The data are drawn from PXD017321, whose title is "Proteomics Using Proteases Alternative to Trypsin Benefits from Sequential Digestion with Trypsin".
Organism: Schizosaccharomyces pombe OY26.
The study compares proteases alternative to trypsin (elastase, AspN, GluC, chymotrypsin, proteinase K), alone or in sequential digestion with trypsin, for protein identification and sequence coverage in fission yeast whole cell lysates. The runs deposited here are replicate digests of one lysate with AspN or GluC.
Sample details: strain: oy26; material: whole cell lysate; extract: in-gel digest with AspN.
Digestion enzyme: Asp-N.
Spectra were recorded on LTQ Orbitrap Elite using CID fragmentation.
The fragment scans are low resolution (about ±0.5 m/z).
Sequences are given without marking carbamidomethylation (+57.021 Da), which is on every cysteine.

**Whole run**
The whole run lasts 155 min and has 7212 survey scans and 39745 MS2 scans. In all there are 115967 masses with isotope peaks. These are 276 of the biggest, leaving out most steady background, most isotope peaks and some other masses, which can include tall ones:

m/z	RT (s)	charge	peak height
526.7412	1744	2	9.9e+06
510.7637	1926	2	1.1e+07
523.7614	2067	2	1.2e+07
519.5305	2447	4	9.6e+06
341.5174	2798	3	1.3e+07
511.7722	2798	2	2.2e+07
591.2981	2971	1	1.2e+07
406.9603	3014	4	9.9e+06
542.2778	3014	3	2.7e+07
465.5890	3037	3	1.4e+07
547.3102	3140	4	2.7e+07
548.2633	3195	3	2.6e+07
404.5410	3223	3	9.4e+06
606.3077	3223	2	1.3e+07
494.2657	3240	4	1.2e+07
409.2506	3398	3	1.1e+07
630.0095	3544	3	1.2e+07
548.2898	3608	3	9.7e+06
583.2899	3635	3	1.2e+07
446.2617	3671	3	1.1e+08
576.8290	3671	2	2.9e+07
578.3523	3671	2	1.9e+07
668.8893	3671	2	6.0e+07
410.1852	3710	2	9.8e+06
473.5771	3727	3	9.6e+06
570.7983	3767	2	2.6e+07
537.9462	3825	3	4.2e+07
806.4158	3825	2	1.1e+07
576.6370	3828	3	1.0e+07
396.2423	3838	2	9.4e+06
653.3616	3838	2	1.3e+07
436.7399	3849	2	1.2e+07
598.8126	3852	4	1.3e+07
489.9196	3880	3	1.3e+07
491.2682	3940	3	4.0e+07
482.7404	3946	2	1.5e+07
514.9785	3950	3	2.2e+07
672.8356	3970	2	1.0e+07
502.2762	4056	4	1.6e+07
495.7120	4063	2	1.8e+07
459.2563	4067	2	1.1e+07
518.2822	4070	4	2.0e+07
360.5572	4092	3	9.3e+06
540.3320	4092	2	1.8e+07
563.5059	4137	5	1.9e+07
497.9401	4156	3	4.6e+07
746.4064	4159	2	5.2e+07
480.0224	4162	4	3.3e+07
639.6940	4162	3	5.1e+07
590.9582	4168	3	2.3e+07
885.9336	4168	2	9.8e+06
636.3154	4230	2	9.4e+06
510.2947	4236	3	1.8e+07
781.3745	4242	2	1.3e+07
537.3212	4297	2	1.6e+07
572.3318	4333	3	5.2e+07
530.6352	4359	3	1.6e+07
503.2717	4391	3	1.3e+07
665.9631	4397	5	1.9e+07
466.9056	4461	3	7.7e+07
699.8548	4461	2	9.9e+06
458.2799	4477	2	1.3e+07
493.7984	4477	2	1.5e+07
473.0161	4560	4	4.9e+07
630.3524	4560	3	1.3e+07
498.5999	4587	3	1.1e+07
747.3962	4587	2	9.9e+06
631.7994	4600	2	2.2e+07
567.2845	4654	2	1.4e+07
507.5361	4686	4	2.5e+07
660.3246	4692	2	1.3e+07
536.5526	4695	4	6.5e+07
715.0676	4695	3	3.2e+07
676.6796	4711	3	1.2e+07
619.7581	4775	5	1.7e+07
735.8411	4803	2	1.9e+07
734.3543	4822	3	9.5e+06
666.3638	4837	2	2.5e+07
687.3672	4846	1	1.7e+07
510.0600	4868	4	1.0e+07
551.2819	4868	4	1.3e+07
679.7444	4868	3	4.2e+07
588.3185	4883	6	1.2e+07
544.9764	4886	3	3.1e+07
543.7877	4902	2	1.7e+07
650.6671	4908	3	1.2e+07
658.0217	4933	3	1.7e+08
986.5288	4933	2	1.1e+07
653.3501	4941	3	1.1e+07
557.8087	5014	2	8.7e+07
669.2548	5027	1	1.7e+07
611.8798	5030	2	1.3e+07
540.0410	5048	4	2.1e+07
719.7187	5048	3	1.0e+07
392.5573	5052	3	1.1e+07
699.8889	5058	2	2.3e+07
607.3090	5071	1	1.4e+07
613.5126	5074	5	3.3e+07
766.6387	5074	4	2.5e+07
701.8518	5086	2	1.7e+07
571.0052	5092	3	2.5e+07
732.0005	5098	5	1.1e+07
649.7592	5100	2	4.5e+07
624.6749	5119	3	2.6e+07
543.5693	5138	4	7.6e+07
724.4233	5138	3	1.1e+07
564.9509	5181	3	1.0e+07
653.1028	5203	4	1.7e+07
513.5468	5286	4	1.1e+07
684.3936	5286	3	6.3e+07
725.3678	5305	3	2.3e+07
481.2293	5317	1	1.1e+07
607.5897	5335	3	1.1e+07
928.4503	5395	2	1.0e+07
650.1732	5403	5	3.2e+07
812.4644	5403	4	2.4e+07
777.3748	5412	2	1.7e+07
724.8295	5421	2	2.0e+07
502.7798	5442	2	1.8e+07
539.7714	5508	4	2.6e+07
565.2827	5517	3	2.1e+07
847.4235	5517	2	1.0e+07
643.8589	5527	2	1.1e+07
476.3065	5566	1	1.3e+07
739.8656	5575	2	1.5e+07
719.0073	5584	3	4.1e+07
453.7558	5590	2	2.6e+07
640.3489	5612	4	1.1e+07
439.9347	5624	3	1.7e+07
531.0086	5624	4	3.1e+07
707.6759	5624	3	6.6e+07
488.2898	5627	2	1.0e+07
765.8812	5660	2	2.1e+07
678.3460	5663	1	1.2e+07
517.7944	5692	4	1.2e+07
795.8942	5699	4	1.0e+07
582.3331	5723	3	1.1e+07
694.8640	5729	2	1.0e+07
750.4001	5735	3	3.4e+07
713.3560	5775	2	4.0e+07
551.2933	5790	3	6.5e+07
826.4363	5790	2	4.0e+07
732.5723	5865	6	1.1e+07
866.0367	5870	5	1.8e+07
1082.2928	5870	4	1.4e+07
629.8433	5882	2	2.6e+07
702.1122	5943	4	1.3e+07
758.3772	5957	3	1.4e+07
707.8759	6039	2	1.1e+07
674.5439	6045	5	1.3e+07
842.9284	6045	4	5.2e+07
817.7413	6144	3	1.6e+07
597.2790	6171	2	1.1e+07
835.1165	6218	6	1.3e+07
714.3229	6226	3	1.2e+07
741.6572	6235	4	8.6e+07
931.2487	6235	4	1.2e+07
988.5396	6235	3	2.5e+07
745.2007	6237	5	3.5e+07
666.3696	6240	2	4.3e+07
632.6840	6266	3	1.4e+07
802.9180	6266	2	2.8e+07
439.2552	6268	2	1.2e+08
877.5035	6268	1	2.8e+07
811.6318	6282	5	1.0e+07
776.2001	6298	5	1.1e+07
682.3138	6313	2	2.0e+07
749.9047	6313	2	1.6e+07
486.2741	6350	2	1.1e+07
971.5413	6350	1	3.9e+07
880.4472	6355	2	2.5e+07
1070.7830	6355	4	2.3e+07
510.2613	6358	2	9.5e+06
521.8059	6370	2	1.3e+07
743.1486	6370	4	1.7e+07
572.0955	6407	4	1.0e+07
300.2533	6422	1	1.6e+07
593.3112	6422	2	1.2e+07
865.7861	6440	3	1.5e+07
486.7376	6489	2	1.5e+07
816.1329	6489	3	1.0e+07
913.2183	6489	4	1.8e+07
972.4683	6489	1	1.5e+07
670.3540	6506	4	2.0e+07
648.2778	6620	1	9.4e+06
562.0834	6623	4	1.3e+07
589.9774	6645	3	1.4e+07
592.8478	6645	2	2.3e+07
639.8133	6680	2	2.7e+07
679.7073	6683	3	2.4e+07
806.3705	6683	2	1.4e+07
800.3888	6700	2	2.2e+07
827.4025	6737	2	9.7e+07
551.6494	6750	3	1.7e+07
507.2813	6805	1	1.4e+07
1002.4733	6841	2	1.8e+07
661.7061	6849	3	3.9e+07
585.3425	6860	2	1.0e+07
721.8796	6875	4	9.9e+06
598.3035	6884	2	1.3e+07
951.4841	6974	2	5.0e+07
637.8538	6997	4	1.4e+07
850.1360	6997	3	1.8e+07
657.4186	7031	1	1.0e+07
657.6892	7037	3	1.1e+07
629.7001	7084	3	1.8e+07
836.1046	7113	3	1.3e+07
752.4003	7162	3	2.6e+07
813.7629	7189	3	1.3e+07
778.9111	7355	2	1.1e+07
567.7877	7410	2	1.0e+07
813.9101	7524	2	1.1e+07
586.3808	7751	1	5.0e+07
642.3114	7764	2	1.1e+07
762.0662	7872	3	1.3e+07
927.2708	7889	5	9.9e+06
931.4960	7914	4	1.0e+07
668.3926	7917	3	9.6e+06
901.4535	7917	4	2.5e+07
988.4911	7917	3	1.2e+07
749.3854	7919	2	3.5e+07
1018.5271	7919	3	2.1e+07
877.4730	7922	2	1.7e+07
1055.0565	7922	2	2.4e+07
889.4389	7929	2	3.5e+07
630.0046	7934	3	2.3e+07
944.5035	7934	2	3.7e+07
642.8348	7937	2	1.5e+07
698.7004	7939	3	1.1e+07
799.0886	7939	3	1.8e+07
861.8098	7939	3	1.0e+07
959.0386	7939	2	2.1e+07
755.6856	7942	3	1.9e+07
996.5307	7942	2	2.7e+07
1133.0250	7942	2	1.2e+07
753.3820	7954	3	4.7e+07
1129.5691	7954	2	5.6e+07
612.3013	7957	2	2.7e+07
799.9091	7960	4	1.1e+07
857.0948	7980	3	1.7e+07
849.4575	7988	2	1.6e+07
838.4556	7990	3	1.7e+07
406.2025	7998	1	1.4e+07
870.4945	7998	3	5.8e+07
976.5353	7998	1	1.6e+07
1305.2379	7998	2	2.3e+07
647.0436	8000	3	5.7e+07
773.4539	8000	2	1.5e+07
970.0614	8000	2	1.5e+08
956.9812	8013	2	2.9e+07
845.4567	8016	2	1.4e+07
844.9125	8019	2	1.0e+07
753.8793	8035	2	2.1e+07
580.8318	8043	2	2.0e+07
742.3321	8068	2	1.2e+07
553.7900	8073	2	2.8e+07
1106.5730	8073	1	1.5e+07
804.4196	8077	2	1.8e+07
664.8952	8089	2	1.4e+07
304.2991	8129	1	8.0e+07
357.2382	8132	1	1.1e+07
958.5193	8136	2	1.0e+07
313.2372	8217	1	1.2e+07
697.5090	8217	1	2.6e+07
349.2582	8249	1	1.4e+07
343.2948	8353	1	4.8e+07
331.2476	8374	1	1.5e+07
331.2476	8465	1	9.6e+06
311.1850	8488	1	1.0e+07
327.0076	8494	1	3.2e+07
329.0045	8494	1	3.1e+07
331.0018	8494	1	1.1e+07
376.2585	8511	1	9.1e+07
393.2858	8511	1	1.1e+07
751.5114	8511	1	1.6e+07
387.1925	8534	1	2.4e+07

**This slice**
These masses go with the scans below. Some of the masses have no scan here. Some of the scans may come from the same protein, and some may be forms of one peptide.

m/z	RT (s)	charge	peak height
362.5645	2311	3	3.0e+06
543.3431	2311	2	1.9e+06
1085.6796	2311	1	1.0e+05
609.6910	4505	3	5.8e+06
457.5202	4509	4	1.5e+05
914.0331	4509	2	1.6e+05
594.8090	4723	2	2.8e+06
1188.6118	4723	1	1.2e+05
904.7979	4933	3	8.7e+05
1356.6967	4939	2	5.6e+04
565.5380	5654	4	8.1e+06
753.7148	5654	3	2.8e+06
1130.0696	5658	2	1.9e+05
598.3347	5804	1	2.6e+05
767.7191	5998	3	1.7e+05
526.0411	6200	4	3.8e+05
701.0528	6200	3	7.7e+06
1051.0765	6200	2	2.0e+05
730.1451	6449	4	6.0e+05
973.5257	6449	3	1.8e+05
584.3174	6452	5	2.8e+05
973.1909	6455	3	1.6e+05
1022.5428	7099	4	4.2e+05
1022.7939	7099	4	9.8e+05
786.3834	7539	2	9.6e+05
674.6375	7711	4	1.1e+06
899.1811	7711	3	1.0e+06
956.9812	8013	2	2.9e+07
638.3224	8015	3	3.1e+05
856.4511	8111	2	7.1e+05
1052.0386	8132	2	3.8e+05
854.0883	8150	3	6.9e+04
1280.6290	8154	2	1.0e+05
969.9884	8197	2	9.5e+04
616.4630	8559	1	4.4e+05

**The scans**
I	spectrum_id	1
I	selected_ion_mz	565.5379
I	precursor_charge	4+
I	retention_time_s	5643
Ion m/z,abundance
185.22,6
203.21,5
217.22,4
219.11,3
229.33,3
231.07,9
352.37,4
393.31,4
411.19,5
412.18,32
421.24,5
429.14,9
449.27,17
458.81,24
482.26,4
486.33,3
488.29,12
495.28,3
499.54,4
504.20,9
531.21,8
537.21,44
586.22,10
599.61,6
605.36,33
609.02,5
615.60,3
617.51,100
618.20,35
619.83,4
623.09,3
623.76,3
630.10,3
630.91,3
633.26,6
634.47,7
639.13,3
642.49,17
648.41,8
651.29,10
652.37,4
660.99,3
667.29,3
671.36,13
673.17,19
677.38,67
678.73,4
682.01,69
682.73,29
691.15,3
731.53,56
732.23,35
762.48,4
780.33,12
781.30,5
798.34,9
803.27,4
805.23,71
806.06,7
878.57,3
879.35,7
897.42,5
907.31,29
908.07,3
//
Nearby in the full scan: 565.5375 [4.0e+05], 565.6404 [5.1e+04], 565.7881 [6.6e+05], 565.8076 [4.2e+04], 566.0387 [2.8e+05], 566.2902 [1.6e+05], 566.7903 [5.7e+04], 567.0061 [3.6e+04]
Peptide candidates: {"DDSEGFFVEPTVLLSKNPKH": "99%"}
From: Probable delta-1-pyrroline-5-carboxylate dehydrogenase (SPBC24C6.04, O74766)
What each peak is: y11++ at 617.51; y14++ at 805.23; y12++ at 682.01; y18+++ at 677.38; y13++ at 731.53; y14+++ at 537.21; y5-H2O or y16+++ at 605.36; y11+++ or y7++ at 412.18; y16++ at 907.31; y12-H2O++ at 673.17; b8++ or y12-H2O+++ at 449.27; b7-H2O at 780.33; y13+++ at 488.29; y15+++ at 586.22; b6 at 651.29; b7 at 798.34; b5 at 504.20; b4-H2O at 429.14; b2 at 231.07; b8-H2O at 879.35; b6-H2O at 633.26; b7-H2O M+1 at 781.30; b8 at 897.42; b6 M+1 at 652.37; y15++ at 878.57; y4 at 495.28

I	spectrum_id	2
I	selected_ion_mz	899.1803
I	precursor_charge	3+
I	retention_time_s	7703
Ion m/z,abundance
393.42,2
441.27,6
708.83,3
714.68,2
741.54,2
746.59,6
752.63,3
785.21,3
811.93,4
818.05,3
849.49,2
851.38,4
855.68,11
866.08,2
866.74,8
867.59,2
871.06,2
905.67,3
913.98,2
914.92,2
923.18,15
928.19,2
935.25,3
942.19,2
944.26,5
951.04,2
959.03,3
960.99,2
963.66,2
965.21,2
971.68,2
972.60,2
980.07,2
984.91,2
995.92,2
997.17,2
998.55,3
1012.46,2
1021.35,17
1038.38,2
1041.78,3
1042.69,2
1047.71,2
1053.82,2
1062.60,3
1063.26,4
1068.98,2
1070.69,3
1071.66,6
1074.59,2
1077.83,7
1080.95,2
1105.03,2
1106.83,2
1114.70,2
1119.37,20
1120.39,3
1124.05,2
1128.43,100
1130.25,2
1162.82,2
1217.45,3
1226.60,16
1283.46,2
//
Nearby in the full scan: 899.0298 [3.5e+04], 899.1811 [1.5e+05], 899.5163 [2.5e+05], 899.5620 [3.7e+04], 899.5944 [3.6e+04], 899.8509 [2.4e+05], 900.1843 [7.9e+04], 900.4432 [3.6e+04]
Peptide candidates: {"DREGIVKAYKELEAELPVTIPVII": "90%"}
From: Probable delta-1-pyrroline-5-carboxylate dehydrogenase (SPBC24C6.04, O74766)
What each peak is: b20++ at 1128.43; b20-H2O++ or y20++ at 1119.37; b18++ at 1021.35; b22++ at 1226.60; b16++ at 923.18; b23+++ at 855.68; b15++ at 866.74; b19++ at 1071.66

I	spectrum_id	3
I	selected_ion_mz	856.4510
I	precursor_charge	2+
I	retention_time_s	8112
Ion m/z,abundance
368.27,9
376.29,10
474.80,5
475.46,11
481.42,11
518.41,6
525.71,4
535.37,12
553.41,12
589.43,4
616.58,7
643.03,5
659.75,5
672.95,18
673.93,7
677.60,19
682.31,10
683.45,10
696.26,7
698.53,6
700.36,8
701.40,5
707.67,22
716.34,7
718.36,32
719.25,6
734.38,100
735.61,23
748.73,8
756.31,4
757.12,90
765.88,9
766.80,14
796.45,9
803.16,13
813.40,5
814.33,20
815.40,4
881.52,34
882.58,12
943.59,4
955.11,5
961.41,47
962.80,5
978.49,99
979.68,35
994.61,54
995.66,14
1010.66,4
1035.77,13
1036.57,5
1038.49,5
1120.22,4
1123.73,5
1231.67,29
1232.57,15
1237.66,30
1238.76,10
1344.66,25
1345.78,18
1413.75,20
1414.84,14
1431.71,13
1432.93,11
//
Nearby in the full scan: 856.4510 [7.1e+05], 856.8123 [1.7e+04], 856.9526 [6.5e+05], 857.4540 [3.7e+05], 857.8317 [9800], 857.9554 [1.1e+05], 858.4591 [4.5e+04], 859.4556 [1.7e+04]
Peptide candidates: {"DIFVNELFGPVLSVY": "99%"}
From: Probable delta-1-pyrroline-5-carboxylate dehydrogenase (SPBC24C6.04, O74766)
What each peak is: y7 at 734.38; b8 at 978.49; y9 at 994.61; b8 M+1 at 979.68; y8 at 881.52; b6 at 718.36; y11 at 1237.66; b11 at 1231.67; b12 at 1344.66; b13-H2O at 1413.75; b7-NH3 at 814.33; y6 at 677.60; b12 M+1 at 1345.78; b11 M+1 at 1232.57; b13-H2O M+1 at 1414.84; y9 M+1 at 995.66; b13 at 1431.71; y8 M+1 at 882.58; y4 at 481.42; b4 at 475.46; b3 at 376.29; y11 M+1 at 1238.76; y3 at 368.27; b6-H2O at 700.36; y7-H2O at 716.34; b6 M+1 at 719.25; y10 at 1123.73; b7-H2O at 813.40; b7-NH3 M+1 at 815.40; b5 at 589.43

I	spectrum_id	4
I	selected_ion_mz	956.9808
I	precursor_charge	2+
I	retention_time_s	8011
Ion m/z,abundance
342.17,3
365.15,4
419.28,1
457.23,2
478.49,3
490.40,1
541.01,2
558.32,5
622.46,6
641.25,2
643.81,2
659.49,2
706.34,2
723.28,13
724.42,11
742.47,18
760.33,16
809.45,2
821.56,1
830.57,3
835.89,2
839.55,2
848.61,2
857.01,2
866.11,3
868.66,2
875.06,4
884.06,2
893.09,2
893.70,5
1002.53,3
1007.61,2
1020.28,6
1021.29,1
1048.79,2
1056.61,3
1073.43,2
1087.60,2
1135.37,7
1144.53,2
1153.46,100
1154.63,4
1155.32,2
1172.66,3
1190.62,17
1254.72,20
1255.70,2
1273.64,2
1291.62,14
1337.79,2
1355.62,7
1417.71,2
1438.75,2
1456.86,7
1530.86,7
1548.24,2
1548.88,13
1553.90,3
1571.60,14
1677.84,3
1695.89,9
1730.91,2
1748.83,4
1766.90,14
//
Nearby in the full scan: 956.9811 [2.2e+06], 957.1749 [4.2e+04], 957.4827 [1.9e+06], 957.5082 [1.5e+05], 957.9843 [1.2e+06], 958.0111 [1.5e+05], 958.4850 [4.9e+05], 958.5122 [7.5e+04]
Peptide candidates: {"DLIDTTTPYGLTGSIFAQ": "99%"}
From: Probable delta-1-pyrroline-5-carboxylate dehydrogenase (SPBC24C6.04, O74766)
What each peak is: y11 at 1153.46; y12 at 1254.72; b7-H2O at 742.47; b11 at 1190.62; b7 at 760.33; b12 at 1291.62; y15 at 1571.60; b17 at 1766.90; b15 at 1548.88; y7 at 723.28; b16 at 1695.89; b15-H2O at 1530.86; y13 at 1355.62; y14 at 1456.86; y6 at 622.46; b5 at 558.32; y3 at 365.15; y11 M+1 at 1154.63; b17-H2O at 1748.83; b16-H2O at 1677.84; b9-H2O at 1002.53; b3 at 342.17; b11-H2O at 1172.66; y10 at 1056.61; y4 at 478.49; y15-H2O at 1553.90; y14-H2O at 1438.75; b6-H2O at 641.25; b6 at 659.49; y12 M+1 at 1255.70; b14-H2O at 1417.71; b12-H2O at 1273.64

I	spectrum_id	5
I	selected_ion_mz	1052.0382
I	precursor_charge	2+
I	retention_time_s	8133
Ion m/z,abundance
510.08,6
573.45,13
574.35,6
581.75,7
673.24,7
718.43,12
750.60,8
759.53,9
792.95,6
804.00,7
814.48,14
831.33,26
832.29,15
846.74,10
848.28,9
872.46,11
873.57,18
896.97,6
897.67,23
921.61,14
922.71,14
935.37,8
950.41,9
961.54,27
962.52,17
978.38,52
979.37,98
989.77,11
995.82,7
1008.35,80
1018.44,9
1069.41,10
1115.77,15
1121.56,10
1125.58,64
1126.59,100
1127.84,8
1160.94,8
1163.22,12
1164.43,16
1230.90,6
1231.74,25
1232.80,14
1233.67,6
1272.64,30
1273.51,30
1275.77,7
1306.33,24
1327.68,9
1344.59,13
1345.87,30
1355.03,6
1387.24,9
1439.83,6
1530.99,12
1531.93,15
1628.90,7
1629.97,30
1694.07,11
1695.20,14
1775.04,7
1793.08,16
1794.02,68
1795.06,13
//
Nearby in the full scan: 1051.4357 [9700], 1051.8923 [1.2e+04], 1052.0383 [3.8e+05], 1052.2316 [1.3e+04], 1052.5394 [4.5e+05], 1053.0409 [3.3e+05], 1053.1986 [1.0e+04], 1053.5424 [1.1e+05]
Against scan 3, this peptide measures about 391.17 Da heavier. Shared peaks include that scan's b6, b8, b11 and b12. Shifted by that mass: scan 3's y3 to 759.53 (y6 here), y4 to 872.46 (y7 here), y7 to 1125.58 (y10 here), y8 to 1272.64 (y11 here), y11 to 1628.90 (y14 here).
Peptide candidates: {"DIFVNELFGPVLSVYVYE": "99%"}
From: Probable delta-1-pyrroline-5-carboxylate dehydrogenase (SPBC24C6.04, O74766)
What each peak is: y10 at 1125.58; b8 at 978.38; y11 at 1272.64; b8-NH3 at 961.54; b7 at 831.33; b11 at 1231.74; b8-NH3 M+1 at 962.52; b16 at 1793.08; b7 M+1 at 832.29; b7-NH3 at 814.48; b15 M+1 at 1695.20; b11 M+1 at 1232.80; y4 at 573.45; b12 at 1344.59; b6 at 718.43; b14 at 1530.99; y7 at 872.46; b15 at 1694.07; b9-NH3 at 1018.44; b12-NH3 at 1327.68; a8 at 950.41; y6 at 759.53; y14 at 1628.90; b16-H2O at 1775.04; y4 M+1 at 574.35

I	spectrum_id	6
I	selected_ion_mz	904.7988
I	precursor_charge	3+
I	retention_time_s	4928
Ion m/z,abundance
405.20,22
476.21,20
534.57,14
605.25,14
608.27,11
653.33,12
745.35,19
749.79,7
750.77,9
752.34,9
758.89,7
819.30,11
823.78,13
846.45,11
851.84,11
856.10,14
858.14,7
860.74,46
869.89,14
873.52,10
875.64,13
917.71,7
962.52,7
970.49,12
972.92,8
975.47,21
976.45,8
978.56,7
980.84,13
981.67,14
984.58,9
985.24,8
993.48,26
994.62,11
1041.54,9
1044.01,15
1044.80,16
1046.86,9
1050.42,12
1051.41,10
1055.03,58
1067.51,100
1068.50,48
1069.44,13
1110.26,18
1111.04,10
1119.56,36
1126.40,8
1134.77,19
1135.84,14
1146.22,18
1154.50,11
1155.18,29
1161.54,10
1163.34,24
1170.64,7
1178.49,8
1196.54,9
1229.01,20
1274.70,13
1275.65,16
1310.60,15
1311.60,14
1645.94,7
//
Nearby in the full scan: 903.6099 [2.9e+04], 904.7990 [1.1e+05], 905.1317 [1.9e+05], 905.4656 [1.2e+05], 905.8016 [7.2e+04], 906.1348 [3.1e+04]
Peptide candidates: {"(+42.01)-SQFAEFKLPAIKNEPPKHYGPNSA": "99%"}
From: Probable delta-1-pyrroline-5-carboxylate dehydrogenase (SPBC24C6.04, O74766)
What each peak is: y10 at 1067.51; y19++ at 1055.03; y10 M+1 at 1068.50; y16++ at 860.74; y20++ at 1119.56; b8 at 993.48; b20++ at 1163.34; b3 at 405.20; b8-H2O or b17-H2O++ at 975.47; b4 at 476.21; y7 at 745.35; b19++ at 1134.77; y20-H2O++ at 1110.26; b18-H2O++ at 1044.01; y12 at 1310.60; b5 at 605.25; y12 M+1 at 1311.60; b11 at 1274.70; b14++ at 823.78; y9 at 970.49; b22+++ at 846.45; b8 M+1 at 994.62; y22+++ at 819.30; y6 at 608.27; b10 at 1161.54; y8 at 873.52; y11 at 1196.54; b17++ at 984.58; b6 at 752.34; y11-H2O at 1178.49; b13-H2O++ at 749.79; b13++ at 758.89; b14 at 1645.94

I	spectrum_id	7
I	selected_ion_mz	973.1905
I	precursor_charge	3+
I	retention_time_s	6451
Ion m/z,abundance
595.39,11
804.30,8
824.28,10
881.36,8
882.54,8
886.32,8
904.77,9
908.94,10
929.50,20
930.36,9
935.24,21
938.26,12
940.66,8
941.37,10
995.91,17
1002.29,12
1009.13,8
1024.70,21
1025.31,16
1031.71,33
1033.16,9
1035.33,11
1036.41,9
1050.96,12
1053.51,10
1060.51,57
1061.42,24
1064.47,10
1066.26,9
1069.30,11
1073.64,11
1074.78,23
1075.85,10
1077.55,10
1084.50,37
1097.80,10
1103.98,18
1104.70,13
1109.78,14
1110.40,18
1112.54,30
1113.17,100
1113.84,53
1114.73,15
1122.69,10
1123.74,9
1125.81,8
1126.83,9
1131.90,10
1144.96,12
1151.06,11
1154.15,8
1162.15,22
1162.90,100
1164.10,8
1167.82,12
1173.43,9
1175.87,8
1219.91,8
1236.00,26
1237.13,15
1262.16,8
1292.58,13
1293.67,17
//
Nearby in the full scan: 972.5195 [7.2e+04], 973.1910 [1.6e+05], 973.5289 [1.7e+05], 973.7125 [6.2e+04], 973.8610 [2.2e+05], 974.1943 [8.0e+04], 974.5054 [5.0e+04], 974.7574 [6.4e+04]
Peptide candidates: {"DFANFVGPVIHQASFNKLKKVLESAAS": "90%"}
From: Probable delta-1-pyrroline-5-carboxylate dehydrogenase (SPBC24C6.04, O74766)
What each peak is: b10 at 1060.51; y20++ at 1084.50; y21++ or b20-H2O++ at 1112.54; y23++ at 1236.00; b10 M+1 at 1061.42; y22++ or b21-H2O++ at 1162.15; y17++ or b9-H2O at 929.50; b23++ or y24++ at 1292.58; b5 at 595.39; y8 at 804.30

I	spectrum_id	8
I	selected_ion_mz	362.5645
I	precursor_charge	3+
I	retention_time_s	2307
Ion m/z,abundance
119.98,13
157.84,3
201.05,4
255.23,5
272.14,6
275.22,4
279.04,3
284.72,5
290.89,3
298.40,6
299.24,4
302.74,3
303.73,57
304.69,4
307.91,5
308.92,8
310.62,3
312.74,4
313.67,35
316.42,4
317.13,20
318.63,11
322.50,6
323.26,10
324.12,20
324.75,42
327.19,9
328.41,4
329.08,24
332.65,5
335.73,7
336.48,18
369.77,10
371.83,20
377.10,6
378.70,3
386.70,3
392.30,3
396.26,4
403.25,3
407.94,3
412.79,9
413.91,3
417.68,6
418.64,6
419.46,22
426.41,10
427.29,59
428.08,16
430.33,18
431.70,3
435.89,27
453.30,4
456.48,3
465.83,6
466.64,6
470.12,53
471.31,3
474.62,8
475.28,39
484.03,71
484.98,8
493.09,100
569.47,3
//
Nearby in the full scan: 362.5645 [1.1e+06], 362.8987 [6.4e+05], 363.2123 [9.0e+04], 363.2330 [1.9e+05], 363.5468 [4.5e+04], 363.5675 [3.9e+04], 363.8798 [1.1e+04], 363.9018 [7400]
Peptide candidates: {"DRVVVRKLT": "99%"}
From: Probable delta-1-pyrroline-5-carboxylate dehydrogenase (SPBC24C6.04, O74766)
What each peak is: b8++ at 484.03; b7++ at 427.29; b4 at 470.12; y1 at 119.98; b8+++ at 323.26; b2 at 272.14; b4 M+1 at 471.31; b5 at 569.47

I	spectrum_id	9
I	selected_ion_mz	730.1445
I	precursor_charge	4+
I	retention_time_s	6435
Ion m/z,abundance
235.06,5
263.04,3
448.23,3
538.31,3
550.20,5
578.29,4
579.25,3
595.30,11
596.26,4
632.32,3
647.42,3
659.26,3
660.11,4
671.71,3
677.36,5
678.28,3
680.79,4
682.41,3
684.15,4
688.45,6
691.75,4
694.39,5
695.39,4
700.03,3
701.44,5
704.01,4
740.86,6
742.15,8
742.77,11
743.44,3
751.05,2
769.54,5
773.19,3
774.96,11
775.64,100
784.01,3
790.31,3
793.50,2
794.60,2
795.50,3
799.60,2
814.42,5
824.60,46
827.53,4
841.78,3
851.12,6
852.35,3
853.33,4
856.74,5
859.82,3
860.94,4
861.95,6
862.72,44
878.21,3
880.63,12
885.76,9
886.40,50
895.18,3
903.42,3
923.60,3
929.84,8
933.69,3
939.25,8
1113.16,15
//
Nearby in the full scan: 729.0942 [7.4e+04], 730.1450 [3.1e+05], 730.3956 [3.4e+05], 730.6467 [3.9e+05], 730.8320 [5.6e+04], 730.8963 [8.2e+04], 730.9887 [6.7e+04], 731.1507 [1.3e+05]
Peptide candidates: {"DFANFVGPVIHQASFNKLKKVLESAAS": "90%"}
From: Probable delta-1-pyrroline-5-carboxylate dehydrogenase (SPBC24C6.04, O74766)
What each peak is: y23+++ at 824.60; b5 at 595.30; a2 at 235.06; b6 at 694.39; b5 M+1 at 596.26; y16++ at 860.94; b2 at 263.04; b4 at 448.23

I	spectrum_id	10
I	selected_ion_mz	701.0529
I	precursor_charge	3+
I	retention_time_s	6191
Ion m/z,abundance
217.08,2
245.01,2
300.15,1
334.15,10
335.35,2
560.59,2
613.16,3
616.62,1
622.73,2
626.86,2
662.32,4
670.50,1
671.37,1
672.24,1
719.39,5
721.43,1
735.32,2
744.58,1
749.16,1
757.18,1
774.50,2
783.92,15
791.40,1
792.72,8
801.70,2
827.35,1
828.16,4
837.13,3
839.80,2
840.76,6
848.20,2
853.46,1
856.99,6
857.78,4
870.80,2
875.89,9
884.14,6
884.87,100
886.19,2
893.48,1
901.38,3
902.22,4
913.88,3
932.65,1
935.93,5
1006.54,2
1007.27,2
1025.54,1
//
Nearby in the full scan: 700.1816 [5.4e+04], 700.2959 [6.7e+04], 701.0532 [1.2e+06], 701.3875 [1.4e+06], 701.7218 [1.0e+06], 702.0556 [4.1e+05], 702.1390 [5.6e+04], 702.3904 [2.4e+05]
Peptide candidates: {"DAIEAALRGKKVWESLPFA": "99%"}
From: Probable delta-1-pyrroline-5-carboxylate dehydrogenase (SPBC24C6.04, O74766)
What each peak is: b16++ at 884.87; y3 at 334.15; b16-H2O++ or b16-NH3++ at 875.89; y16++ at 901.38; y15++ at 837.13

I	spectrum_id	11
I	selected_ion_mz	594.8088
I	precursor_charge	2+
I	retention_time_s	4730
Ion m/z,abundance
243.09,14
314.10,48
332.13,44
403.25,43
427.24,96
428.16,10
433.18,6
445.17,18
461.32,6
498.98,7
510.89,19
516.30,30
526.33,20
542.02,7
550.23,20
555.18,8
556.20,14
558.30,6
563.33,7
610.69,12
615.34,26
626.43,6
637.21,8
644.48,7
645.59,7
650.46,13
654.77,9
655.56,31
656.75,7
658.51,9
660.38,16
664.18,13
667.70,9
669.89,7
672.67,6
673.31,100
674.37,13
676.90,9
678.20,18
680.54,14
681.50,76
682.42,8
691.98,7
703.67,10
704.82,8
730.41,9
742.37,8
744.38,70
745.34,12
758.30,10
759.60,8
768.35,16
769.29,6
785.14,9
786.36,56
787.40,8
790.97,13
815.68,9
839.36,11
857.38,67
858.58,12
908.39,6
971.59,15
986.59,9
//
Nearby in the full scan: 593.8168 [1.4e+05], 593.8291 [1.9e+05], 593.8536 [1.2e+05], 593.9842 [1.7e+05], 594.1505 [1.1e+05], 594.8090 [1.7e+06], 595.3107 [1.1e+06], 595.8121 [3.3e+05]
Peptide candidates: {"DSEIEVLAGGKA": "99%"}
From: Probable delta-1-pyrroline-5-carboxylate dehydrogenase (SPBC24C6.04, O74766)
What each peak is: b6 at 673.31; b4-H2O at 427.24; y8 at 744.38; b8 or y9 at 857.38; b7 at 786.36; b3-H2O or y4-H2O at 314.10; y4 or b3 at 332.13; y5 at 403.25; y6 at 516.30; y7 at 615.34; b11++ at 550.23; b4 at 445.17; b7-H2O at 768.35; b10 at 971.59; b5-H2O at 556.20; b6 M+1 at 674.37; y8 M+1 at 745.34; b8-H2O at 839.36; b4-H2O M+1 at 428.16; y10 at 986.59; b7 M+1 at 787.40; b7-H2O M+1 at 769.29

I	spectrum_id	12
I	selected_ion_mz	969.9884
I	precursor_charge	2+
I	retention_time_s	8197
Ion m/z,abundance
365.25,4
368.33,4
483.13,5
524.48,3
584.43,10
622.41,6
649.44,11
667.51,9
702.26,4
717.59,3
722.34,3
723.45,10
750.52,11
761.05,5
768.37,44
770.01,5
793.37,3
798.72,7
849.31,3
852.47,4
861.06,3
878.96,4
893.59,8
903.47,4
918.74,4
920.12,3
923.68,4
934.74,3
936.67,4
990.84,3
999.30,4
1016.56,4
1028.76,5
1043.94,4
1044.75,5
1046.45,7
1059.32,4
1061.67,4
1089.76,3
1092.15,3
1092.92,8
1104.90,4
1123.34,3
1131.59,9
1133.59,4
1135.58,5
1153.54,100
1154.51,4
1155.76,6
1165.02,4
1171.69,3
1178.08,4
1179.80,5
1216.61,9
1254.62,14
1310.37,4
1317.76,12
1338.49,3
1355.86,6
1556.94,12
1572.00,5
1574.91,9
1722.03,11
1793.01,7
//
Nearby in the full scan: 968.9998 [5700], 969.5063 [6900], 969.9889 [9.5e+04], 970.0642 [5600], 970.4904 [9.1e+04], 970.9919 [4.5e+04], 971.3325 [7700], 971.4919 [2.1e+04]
Compared with scan 4, the neutral mass is about 26.02 Da heavier. Recurring here: that scan's y3, y6, y7, y11, y12, y13 and y15. Moved by the same mass: scan 4's b3 to 368.33, b5 to 584.43, b11 to 1216.61, b12 to 1317.76, b15 to 1574.91.
Peptide candidates: {"(+26.02)-DLIDTTTPYGLTGSIFAQ": "85%", "anything else": "15%"}
From: Probable delta-1-pyrroline-5-carboxylate dehydrogenase (SPBC24C6.04, O74766)
What each peak is: y11 at 1153.54; b7-H2O at 768.37; y12 at 1254.62; b12 at 1317.76; b15-H2O at 1556.94; b16 at 1722.03; b5 at 584.43; y7 at 723.45; b15 at 1574.91; b11 at 1216.61; b6-H2O at 667.51; y9 at 893.59; b9 at 1046.45; b17 at 1793.01; y13 at 1355.86; y6 at 622.41; y11-H2O at 1135.58; y15 at 1572.00; b9-H2O at 1028.76; y11 M+1 at 1154.51; y3 at 365.25; b3 at 368.33

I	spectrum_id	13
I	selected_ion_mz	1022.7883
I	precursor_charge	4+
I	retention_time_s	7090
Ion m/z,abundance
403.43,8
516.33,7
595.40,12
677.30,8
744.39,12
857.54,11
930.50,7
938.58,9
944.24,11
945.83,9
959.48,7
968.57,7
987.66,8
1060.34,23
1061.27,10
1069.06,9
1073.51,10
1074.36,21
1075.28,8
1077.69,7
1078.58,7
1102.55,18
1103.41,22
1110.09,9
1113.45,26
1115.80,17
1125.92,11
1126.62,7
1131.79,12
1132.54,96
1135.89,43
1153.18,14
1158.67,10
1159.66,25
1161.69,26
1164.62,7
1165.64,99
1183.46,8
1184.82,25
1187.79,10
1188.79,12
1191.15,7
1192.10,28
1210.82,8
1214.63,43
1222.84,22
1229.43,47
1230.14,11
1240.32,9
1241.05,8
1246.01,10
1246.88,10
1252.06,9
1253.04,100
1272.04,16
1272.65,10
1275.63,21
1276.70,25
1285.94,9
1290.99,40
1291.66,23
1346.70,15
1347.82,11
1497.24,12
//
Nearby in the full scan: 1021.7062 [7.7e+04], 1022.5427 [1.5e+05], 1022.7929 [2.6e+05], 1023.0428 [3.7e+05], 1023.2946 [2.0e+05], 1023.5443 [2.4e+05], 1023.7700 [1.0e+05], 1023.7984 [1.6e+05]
Peptide candidates: {"DFANFVGPVIHQASFN(+0.98)KLKKVLESAASDSEIEVLAGGKA": "40%", "DFANFVGPVIHQ(+0.98)ASFNKLKKVLESAASDSEIEVLAGGKA": "30%", "DFAN(+0.98)FVGPVIHQASFNKLKKVLESAASDSEIEVLAGGKA": "10%", "anything else": "20%"}
From: Probable delta-1-pyrroline-5-carboxylate dehydrogenase (SPBC24C6.04, O74766), if the peptide is right
What each peak is under the best match: y34+++ at 1165.64; y33+++ at 1132.54; y35+++ at 1214.63; b37+++ at 1290.99; y13 at 1275.63; b31+++ at 1115.80; y14 at 1346.70; b5 at 595.40; y12 at 1188.79; y8 at 744.39; y9 at 857.54; y24++ at 1230.14; y14 M+1 at 1347.82; y11 at 1073.51; y20++ at 987.66; y5 at 403.43; b6-NH3 at 677.30; y10-H2O at 968.57; y6 at 516.33; b9-NH3 at 930.50

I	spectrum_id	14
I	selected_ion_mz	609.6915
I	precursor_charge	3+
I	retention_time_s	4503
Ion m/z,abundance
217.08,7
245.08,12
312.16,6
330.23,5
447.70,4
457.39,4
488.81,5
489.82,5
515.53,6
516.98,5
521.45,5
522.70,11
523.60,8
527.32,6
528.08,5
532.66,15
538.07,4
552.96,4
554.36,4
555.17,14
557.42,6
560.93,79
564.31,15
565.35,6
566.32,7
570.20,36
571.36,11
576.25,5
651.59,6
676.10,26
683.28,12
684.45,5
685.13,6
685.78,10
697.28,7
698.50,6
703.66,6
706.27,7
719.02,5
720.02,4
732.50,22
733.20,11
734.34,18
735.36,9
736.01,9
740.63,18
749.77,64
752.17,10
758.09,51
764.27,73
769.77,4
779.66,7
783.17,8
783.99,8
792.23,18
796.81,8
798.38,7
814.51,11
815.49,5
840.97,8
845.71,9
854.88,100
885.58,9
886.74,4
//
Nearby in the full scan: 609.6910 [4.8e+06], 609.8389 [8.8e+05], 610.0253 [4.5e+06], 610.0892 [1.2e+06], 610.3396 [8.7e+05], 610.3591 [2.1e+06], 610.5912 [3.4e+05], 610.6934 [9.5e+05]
Peptide candidates: {"DELTKQVKSLKVGAPLT": "99%"}
From: Probable delta-1-pyrroline-5-carboxylate dehydrogenase (SPBC24C6.04, O74766)
What each peak is: b16++ at 854.88; b14++ at 749.77; b16+++ at 570.20; b14-H2O++ at 740.63; y15++ at 792.23; b15+++ at 532.66; b2 at 245.08; b7 at 814.51; b12++ at 685.78; y9 at 885.58; b16-H2O++ at 845.71; a2 at 217.08; y6 at 557.42; b9++ at 515.53; b7 M+1 at 815.49; y9 M+1 at 886.74

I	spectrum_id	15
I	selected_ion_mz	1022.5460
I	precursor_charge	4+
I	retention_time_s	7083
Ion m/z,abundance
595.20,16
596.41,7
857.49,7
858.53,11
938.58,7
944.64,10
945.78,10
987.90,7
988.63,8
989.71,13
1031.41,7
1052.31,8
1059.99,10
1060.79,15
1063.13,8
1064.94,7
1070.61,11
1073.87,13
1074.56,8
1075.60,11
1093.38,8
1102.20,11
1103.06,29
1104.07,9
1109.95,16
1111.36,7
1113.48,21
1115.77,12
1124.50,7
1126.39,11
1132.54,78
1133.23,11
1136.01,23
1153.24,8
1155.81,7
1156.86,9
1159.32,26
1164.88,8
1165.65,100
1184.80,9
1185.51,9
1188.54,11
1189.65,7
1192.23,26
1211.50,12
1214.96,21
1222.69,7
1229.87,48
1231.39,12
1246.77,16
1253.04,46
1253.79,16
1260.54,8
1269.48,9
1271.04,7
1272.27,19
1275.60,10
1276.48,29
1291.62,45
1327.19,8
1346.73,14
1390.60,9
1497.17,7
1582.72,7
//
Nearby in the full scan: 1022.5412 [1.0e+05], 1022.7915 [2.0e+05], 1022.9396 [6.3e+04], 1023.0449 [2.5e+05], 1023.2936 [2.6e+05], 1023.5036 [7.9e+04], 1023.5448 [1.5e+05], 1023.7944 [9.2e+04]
Peptide candidates: {"DFANFVGPVIHQASFNKLKKVLESAASDSEIEVLAGGKA": "60%", "anything else": "40%"}
From: Probable delta-1-pyrroline-5-carboxylate dehydrogenase (SPBC24C6.04, O74766), if the peptide is right
What each peak is: b35+++ at 1253.04; b5 or y12++ at 595.20; b10 at 1060.79; y14 at 1346.73; y11 at 1073.87; y12 at 1188.54; y13 at 1275.60; y12 M+1 at 1189.65; y9 at 857.49; y20++ at 987.90

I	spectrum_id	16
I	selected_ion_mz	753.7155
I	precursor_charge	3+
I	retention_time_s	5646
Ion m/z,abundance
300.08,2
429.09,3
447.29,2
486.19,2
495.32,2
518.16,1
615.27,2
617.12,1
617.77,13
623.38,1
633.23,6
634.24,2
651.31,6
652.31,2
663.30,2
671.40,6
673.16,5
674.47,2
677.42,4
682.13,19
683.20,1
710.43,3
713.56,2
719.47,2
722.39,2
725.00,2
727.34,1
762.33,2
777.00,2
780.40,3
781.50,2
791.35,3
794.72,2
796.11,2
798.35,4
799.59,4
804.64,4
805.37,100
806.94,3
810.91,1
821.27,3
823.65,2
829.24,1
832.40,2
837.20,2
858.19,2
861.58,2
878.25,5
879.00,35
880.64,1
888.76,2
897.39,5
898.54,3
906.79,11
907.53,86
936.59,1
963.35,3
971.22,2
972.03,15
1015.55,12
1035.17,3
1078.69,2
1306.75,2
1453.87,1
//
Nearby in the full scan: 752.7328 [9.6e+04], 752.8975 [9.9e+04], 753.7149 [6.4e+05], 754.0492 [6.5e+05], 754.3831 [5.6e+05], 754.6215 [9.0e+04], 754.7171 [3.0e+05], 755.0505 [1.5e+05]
Same neutral mass as scan 1, at another charge and at about the same time. Shared peaks include that scan's b6, b7, b8, y11++, y12++ and y14++.
Peptide candidates: {"DDSEGFFVEPTVLLSKNPKH": "99%"}
From: Probable delta-1-pyrroline-5-carboxylate dehydrogenase (SPBC24C6.04, O74766)
What each peak is: y14++ at 805.37; y12++ at 682.13; y11++ at 617.77; y16++ at 906.79; b6-H2O at 633.23; b6 at 651.31; b8 at 897.39; b7 at 798.35; y6 at 710.43; b7-H2O at 780.40; b8 M+1 at 898.54; b4-H2O at 429.09; b5-H2O at 486.19; y7 at 823.65; b6 M+1 at 652.31; b6-H2O M+1 at 634.24

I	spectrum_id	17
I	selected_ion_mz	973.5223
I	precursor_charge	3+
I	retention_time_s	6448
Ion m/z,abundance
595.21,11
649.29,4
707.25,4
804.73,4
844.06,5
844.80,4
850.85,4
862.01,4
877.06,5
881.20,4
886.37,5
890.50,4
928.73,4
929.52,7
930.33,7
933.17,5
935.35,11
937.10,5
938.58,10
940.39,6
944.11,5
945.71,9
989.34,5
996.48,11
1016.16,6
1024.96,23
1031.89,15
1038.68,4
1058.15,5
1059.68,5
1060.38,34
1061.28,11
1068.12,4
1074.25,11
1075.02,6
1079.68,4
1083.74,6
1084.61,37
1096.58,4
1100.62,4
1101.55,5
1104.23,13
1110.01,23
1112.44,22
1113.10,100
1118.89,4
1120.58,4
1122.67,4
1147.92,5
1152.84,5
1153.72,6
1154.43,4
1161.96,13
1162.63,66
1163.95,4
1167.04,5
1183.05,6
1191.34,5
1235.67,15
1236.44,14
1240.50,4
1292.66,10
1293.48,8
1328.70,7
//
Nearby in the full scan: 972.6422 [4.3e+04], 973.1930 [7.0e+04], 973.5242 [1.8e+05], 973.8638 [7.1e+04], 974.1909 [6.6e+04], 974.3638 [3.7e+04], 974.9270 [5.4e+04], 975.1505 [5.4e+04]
Relative to scan 7, this peptide measures about 1.00 Da heavier. Shared peaks include scan 7's b5, b10 and y20++.
Peptide candidates: {"DFANFVGPVIHQASFN(+0.98)KLKKVLESAAS": "65%", "DFANFVGPVIHQ(+0.98)ASFNKLKKVLESAAS": "20%", "anything else": "15%"}
From: Probable delta-1-pyrroline-5-carboxylate dehydrogenase (SPBC24C6.04, O74766)
What each peak is under the best match: y21++ at 1113.10; y22++ at 1162.63; y20++ at 1084.61; b10 at 1060.38; y21-H2O++ at 1104.23; b10 M+1 at 1061.28; y26+++ at 935.35; b5 at 595.21; b23++ at 1292.66; b26+++ at 938.58; y25++ at 1328.70; b19++ at 1058.15

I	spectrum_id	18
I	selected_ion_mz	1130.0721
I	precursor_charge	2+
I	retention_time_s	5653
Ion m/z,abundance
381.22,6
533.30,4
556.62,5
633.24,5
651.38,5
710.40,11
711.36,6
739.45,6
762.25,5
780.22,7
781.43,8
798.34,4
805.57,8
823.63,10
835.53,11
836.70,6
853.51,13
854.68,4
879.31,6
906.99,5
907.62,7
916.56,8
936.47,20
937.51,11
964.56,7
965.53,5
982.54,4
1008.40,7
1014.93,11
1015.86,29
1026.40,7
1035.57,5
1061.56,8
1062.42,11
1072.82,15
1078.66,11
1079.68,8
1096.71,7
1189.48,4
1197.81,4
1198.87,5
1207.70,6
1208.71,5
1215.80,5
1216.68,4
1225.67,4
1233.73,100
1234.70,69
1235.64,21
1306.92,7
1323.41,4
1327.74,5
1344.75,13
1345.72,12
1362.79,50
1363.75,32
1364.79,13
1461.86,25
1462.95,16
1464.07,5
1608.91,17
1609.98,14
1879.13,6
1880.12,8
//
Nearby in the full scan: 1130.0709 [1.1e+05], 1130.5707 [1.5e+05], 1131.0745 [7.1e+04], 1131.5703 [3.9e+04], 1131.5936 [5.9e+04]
Same neutral mass as scan 16, at another charge and at about the same time. Recurring here: that scan's b6, b7, y6, y7 and y16++.
Peptide candidates: {"DDSEGFFVEPTVLLSKNPKH": "99%"}
From: Probable delta-1-pyrroline-5-carboxylate dehydrogenase (SPBC24C6.04, O74766)
What each peak is: y11 at 1233.73; y11 M+1 at 1234.70; y12 at 1362.79; y12 M+1 at 1363.75; y13 at 1461.86; y8 at 936.47; y14 at 1608.91; y13 M+1 at 1462.95; y19++ at 1072.82; y14 M+1 at 1609.98; y12-H2O at 1344.75; y18++ at 1014.93; y8 M+1 at 937.51; y6 at 710.40; y7 at 823.63; y7-H2O at 805.57; b7-H2O at 780.22; b9-H2O at 1008.40; b9 at 1026.40; b8-H2O at 879.31; y6 M+1 at 711.36; y3 at 381.22; y11-H2O at 1215.80; y16++ at 906.99; b6 at 651.38; b6-H2O at 633.24; y9 at 1035.57; b7 at 798.34

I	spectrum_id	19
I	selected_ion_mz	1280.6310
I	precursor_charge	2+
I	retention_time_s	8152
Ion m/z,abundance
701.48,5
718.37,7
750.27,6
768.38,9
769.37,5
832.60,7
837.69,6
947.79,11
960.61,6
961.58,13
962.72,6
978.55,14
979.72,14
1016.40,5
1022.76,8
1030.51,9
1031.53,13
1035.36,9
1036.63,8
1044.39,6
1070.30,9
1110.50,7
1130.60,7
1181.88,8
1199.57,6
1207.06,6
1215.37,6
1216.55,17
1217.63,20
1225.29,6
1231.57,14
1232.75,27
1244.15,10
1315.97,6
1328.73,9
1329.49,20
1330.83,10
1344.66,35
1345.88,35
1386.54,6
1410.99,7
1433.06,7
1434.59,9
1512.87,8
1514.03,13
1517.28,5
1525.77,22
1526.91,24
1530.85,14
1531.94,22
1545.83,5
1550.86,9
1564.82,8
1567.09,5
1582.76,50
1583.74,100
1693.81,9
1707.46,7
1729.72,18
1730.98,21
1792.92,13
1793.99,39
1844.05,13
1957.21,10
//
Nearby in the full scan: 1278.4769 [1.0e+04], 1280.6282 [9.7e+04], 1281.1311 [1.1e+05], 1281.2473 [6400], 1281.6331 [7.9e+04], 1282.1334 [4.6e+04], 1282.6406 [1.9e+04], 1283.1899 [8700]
Against scan 5, the neutral mass is about 457.19 Da heavier. Recurring here: scan 5's b6, b8, b11, b12, b14, b15 and b16. Shifted by that mass: scan 5's y4 to 1030.51 (y8 here), y6 to 1216.55 (y10 here), y7 to 1329.49 (y11 here), y10 to 1582.76 (y14 here), y11 to 1729.72 (y15 here).
Peptide candidates: {"DIFVNELFGPVLSVYVYEDDNL": "90%"}
From: Probable delta-1-pyrroline-5-carboxylate dehydrogenase (SPBC24C6.04, O74766)
What each peak is: y14 at 1582.76; b12 at 1344.66; y13 M+1 at 1526.91; y13 at 1525.77; y11 at 1329.49; y15 at 1729.72; y10 at 1216.55; b14 at 1530.85; b8 at 978.55; b11 at 1231.57; b16 at 1792.92; b8-NH3 at 961.58; b15 at 1693.81; y8 at 1030.51; y6 at 768.38; b9 at 1035.36; y14-H2O at 1564.82; b14-H2O at 1512.87; b6 at 718.37; y10-NH3 at 1199.57; y6-H2O at 750.27; b8-NH3 M+1 at 962.72; b8-H2O at 960.61; y6 M+1 at 769.37

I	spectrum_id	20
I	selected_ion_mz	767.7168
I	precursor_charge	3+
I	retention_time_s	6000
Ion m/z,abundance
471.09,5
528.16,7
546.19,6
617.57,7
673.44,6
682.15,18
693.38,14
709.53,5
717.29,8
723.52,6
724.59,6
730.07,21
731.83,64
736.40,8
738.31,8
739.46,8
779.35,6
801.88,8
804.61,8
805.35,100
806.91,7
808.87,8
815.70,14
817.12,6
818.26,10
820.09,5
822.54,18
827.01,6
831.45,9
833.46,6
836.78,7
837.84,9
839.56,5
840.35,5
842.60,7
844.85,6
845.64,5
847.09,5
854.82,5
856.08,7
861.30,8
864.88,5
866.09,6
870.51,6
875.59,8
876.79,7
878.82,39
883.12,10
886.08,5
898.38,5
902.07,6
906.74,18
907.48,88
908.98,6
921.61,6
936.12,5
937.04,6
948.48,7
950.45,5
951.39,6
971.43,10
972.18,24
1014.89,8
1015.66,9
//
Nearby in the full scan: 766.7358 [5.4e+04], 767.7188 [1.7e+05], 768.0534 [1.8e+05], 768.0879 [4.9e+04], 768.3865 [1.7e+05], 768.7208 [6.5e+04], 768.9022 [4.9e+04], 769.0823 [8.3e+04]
Peptide candidates: {"(+42.01)-DDSEGFFVEPTVLLSKNPKH": "35%", "anything else": "65%"}
From: Probable delta-1-pyrroline-5-carboxylate dehydrogenase (SPBC24C6.04, O74766), if the peptide is right
What each peak is: y14++ at 805.35; y16++ at 907.48; y13++ at 731.83; y15++ at 878.82; y12++ at 682.15; b6 or y6-NH3 at 693.38; y17++ at 971.43; b5 at 546.19

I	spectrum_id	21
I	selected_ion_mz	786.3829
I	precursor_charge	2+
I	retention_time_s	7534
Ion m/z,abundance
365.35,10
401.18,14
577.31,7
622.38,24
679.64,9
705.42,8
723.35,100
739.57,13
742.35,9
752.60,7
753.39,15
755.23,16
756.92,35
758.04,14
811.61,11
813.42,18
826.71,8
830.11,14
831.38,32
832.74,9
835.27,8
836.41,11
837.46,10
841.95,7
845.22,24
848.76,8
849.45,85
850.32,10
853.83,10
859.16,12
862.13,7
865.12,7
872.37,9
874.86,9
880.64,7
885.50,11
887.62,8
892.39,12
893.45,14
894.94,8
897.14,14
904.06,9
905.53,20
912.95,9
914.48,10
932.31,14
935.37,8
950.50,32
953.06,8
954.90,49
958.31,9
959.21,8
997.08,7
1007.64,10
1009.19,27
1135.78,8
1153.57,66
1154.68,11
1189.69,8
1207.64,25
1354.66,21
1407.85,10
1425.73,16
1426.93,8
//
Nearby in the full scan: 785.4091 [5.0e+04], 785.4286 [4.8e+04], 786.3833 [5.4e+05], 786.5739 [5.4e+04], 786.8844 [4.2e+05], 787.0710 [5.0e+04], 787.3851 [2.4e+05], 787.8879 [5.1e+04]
Compared with scan 4, the neutral mass is about 341.20 Da lighter. The peaks in common include that scan's y3, y6, y7 and y11. Shifted by that mass: scan 4's b11 to 849.45 (b8 here), b12 to 950.50 (b9 here), b15 to 1207.64 (b12 here), b16 to 1354.66 (b13 here), b17 to 1425.73 (b14 here).
Peptide candidates: {"DTTTPYGLTGSIFAQ": "99%"}
From: Probable delta-1-pyrroline-5-carboxylate dehydrogenase (SPBC24C6.04, O74766)
What each peak is: y7 at 723.35; b8 at 849.45; y11 at 1153.57; b9 at 950.50; b8-H2O at 831.38; b12 at 1207.64; y6 at 622.38; b13 at 1354.66; b14 at 1425.73; y9 at 893.45; b4-H2O at 401.18; y8 at 836.41; y11 M+1 at 1154.68; b10 at 1007.64; y3 at 365.35; b8 M+1 at 850.32; b14 M+1 at 1426.93; b12-H2O at 1189.69; y7-H2O at 705.42

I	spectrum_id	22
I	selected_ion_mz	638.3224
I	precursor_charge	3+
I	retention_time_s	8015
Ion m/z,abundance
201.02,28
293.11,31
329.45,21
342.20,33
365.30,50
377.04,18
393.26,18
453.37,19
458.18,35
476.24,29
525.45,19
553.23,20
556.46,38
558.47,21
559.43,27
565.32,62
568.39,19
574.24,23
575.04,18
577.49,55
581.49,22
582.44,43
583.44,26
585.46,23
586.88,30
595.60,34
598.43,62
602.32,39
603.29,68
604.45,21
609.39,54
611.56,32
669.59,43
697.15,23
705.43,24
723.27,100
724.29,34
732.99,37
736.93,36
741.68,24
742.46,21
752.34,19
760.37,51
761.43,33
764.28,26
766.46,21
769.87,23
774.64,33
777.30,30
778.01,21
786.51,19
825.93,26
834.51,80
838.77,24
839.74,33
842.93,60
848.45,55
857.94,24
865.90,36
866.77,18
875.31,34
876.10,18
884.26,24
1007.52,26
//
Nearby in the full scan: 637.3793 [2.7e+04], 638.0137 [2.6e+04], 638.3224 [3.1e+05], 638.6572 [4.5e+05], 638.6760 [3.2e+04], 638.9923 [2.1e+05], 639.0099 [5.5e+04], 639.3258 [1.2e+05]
The same neutral mass as scan 4, in a different charge state and at about the same time. Recurring here: scan 4's b3, b7, y3 and y7.
Peptide candidates: {"DLIDTTTPYGLTGSIFAQ": "90%"}
From: Probable delta-1-pyrroline-5-carboxylate dehydrogenase (SPBC24C6.04, O74766)
What each peak is: y7 at 723.27; y5 at 565.32; b16++ at 848.45; b7 at 760.37; y3 at 365.30; y7 M+1 at 724.29; b3 at 342.20; b7 M+1 at 761.43; b11-H2O++ at 586.88; b17++ at 884.26

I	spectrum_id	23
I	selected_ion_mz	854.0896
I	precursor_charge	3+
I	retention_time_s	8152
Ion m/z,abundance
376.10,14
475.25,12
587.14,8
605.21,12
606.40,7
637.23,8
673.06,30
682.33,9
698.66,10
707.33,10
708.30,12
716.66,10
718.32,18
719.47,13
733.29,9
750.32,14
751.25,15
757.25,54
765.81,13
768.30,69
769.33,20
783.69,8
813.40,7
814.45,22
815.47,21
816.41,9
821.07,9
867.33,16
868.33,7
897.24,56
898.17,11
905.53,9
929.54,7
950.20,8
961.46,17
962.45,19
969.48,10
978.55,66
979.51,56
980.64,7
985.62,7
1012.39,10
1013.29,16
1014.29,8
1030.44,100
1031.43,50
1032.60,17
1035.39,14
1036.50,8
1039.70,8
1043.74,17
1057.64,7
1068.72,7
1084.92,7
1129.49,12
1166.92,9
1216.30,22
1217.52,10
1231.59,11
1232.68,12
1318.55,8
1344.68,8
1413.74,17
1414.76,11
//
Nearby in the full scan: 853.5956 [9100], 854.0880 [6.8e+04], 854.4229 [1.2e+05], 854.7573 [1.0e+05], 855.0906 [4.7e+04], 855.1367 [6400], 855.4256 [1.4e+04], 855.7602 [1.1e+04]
The same neutral mass as scan 19, in a different charge state and at about the same time. Shared peaks include that scan's b6, b9, b11, b12, y6 and y8.
Peptide candidates: {"DIFVNELFGPVLSVYVYEDDNL": "99%"}
From: Probable delta-1-pyrroline-5-carboxylate dehydrogenase (SPBC24C6.04, O74766)
What each peak is: y8 at 1030.44; y6 at 768.30; b17++ or b8 at 978.55; b16++ at 897.24; y8 M+1 at 1031.43; b12++ at 673.06; b7-NH3 at 814.45; y6 M+1 at 769.33; b6 at 718.32; b8-NH3 at 961.46; b13-H2O at 1413.74; y7 at 867.33; y6-NH3 at 751.25; b9 at 1035.39; b3 at 376.10; y6-H2O at 750.32; b14++ at 765.81; y5 at 605.21; y9 at 1129.49; b4 at 475.25; b11 at 1231.59; b13-H2O M+1 at 1414.76; b13++ at 716.66; b13-H2O++ at 707.33; b17-H2O++ at 969.48; y8-H2O at 1012.39; b12 at 1344.68; y5-H2O at 587.14; b9 M+1 at 1036.50; y7 M+1 at 868.33; b7-H2O at 813.40

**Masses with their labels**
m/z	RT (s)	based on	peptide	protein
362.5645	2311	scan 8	DRVVVRKLT	SPBC24C6.04
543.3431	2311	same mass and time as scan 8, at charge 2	DRVVVRKLT	SPBC24C6.04
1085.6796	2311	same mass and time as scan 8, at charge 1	DRVVVRKLT	SPBC24C6.04
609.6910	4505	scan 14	DELTKQVKSLKVGAPLT	SPBC24C6.04
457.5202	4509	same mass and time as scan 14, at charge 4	DELTKQVKSLKVGAPLT	SPBC24C6.04
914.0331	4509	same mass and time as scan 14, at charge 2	DELTKQVKSLKVGAPLT	SPBC24C6.04
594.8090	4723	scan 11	DSEIEVLAGGKA	SPBC24C6.04
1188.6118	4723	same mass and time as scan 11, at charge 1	DSEIEVLAGGKA	SPBC24C6.04
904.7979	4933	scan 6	(+42.01)-SQFAEFKLPAIKNEPPKHYGPNSA	SPBC24C6.04
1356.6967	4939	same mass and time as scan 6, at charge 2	(+42.01)-SQFAEFKLPAIKNEPPKHYGPNSA	SPBC24C6.04
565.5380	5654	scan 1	DDSEGFFVEPTVLLSKNPKH	SPBC24C6.04
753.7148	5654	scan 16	DDSEGFFVEPTVLLSKNPKH	SPBC24C6.04
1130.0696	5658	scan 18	DDSEGFFVEPTVLLSKNPKH	SPBC24C6.04
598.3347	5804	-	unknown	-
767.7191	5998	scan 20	(+42.01)-DDSEGFFVEPTVLLSKNPKH (only a guess)	SPBC24C6.04, if the peptide is right
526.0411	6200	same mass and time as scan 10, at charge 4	DAIEAALRGKKVWESLPFA	SPBC24C6.04
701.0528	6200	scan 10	DAIEAALRGKKVWESLPFA	SPBC24C6.04
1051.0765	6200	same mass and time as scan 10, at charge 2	DAIEAALRGKKVWESLPFA	SPBC24C6.04
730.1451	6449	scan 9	DFANFVGPVIHQASFNKLKKVLESAAS	SPBC24C6.04
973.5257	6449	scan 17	DFANFVGPVIHQASFN(+0.98)KLKKVLESAAS (uncertain)	SPBC24C6.04
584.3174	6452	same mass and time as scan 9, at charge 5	DFANFVGPVIHQASFNKLKKVLESAAS	SPBC24C6.04
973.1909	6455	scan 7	DFANFVGPVIHQASFNKLKKVLESAAS	SPBC24C6.04
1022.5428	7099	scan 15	DFANFVGPVIHQASFNKLKKVLESAASDSEIEVLAGGKA (uncertain)	SPBC24C6.04, if the peptide is right
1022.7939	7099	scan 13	DFANFVGPVIHQASFN(+0.98)KLKKVLESAASDSEIEVLAGGKA (only a guess)	SPBC24C6.04, if the peptide is right
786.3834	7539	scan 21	DTTTPYGLTGSIFAQ	SPBC24C6.04
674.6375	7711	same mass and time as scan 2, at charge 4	DREGIVKAYKELEAELPVTIPVII	SPBC24C6.04
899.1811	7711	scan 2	DREGIVKAYKELEAELPVTIPVII	SPBC24C6.04
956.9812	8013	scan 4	DLIDTTTPYGLTGSIFAQ	SPBC24C6.04
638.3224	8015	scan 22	DLIDTTTPYGLTGSIFAQ	SPBC24C6.04
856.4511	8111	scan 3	DIFVNELFGPVLSVY	SPBC24C6.04
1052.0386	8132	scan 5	DIFVNELFGPVLSVYVYE	SPBC24C6.04
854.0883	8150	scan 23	DIFVNELFGPVLSVYVYEDDNL	SPBC24C6.04
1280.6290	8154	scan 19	DIFVNELFGPVLSVYVYEDDNL	SPBC24C6.04
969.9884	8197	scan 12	(+26.02)-DLIDTTTPYGLTGSIFAQ	SPBC24C6.04
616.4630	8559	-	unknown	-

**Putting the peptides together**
- Scans 1, 2, 3, 4, 5, 6, 7, 8, 9, 10, 11, 12, 14, 16, 17, 18, 19, 21, 22 and 23: 13 peptides of Probable delta-1-pyrroline-5-carboxylate dehydrogenase (SPBC24C6.04, O74766). These scans cover residues 2-49, 85-103, 351-448 and 453-479 of its 548 residues. Scans 13, 15 and 20 may belong here too.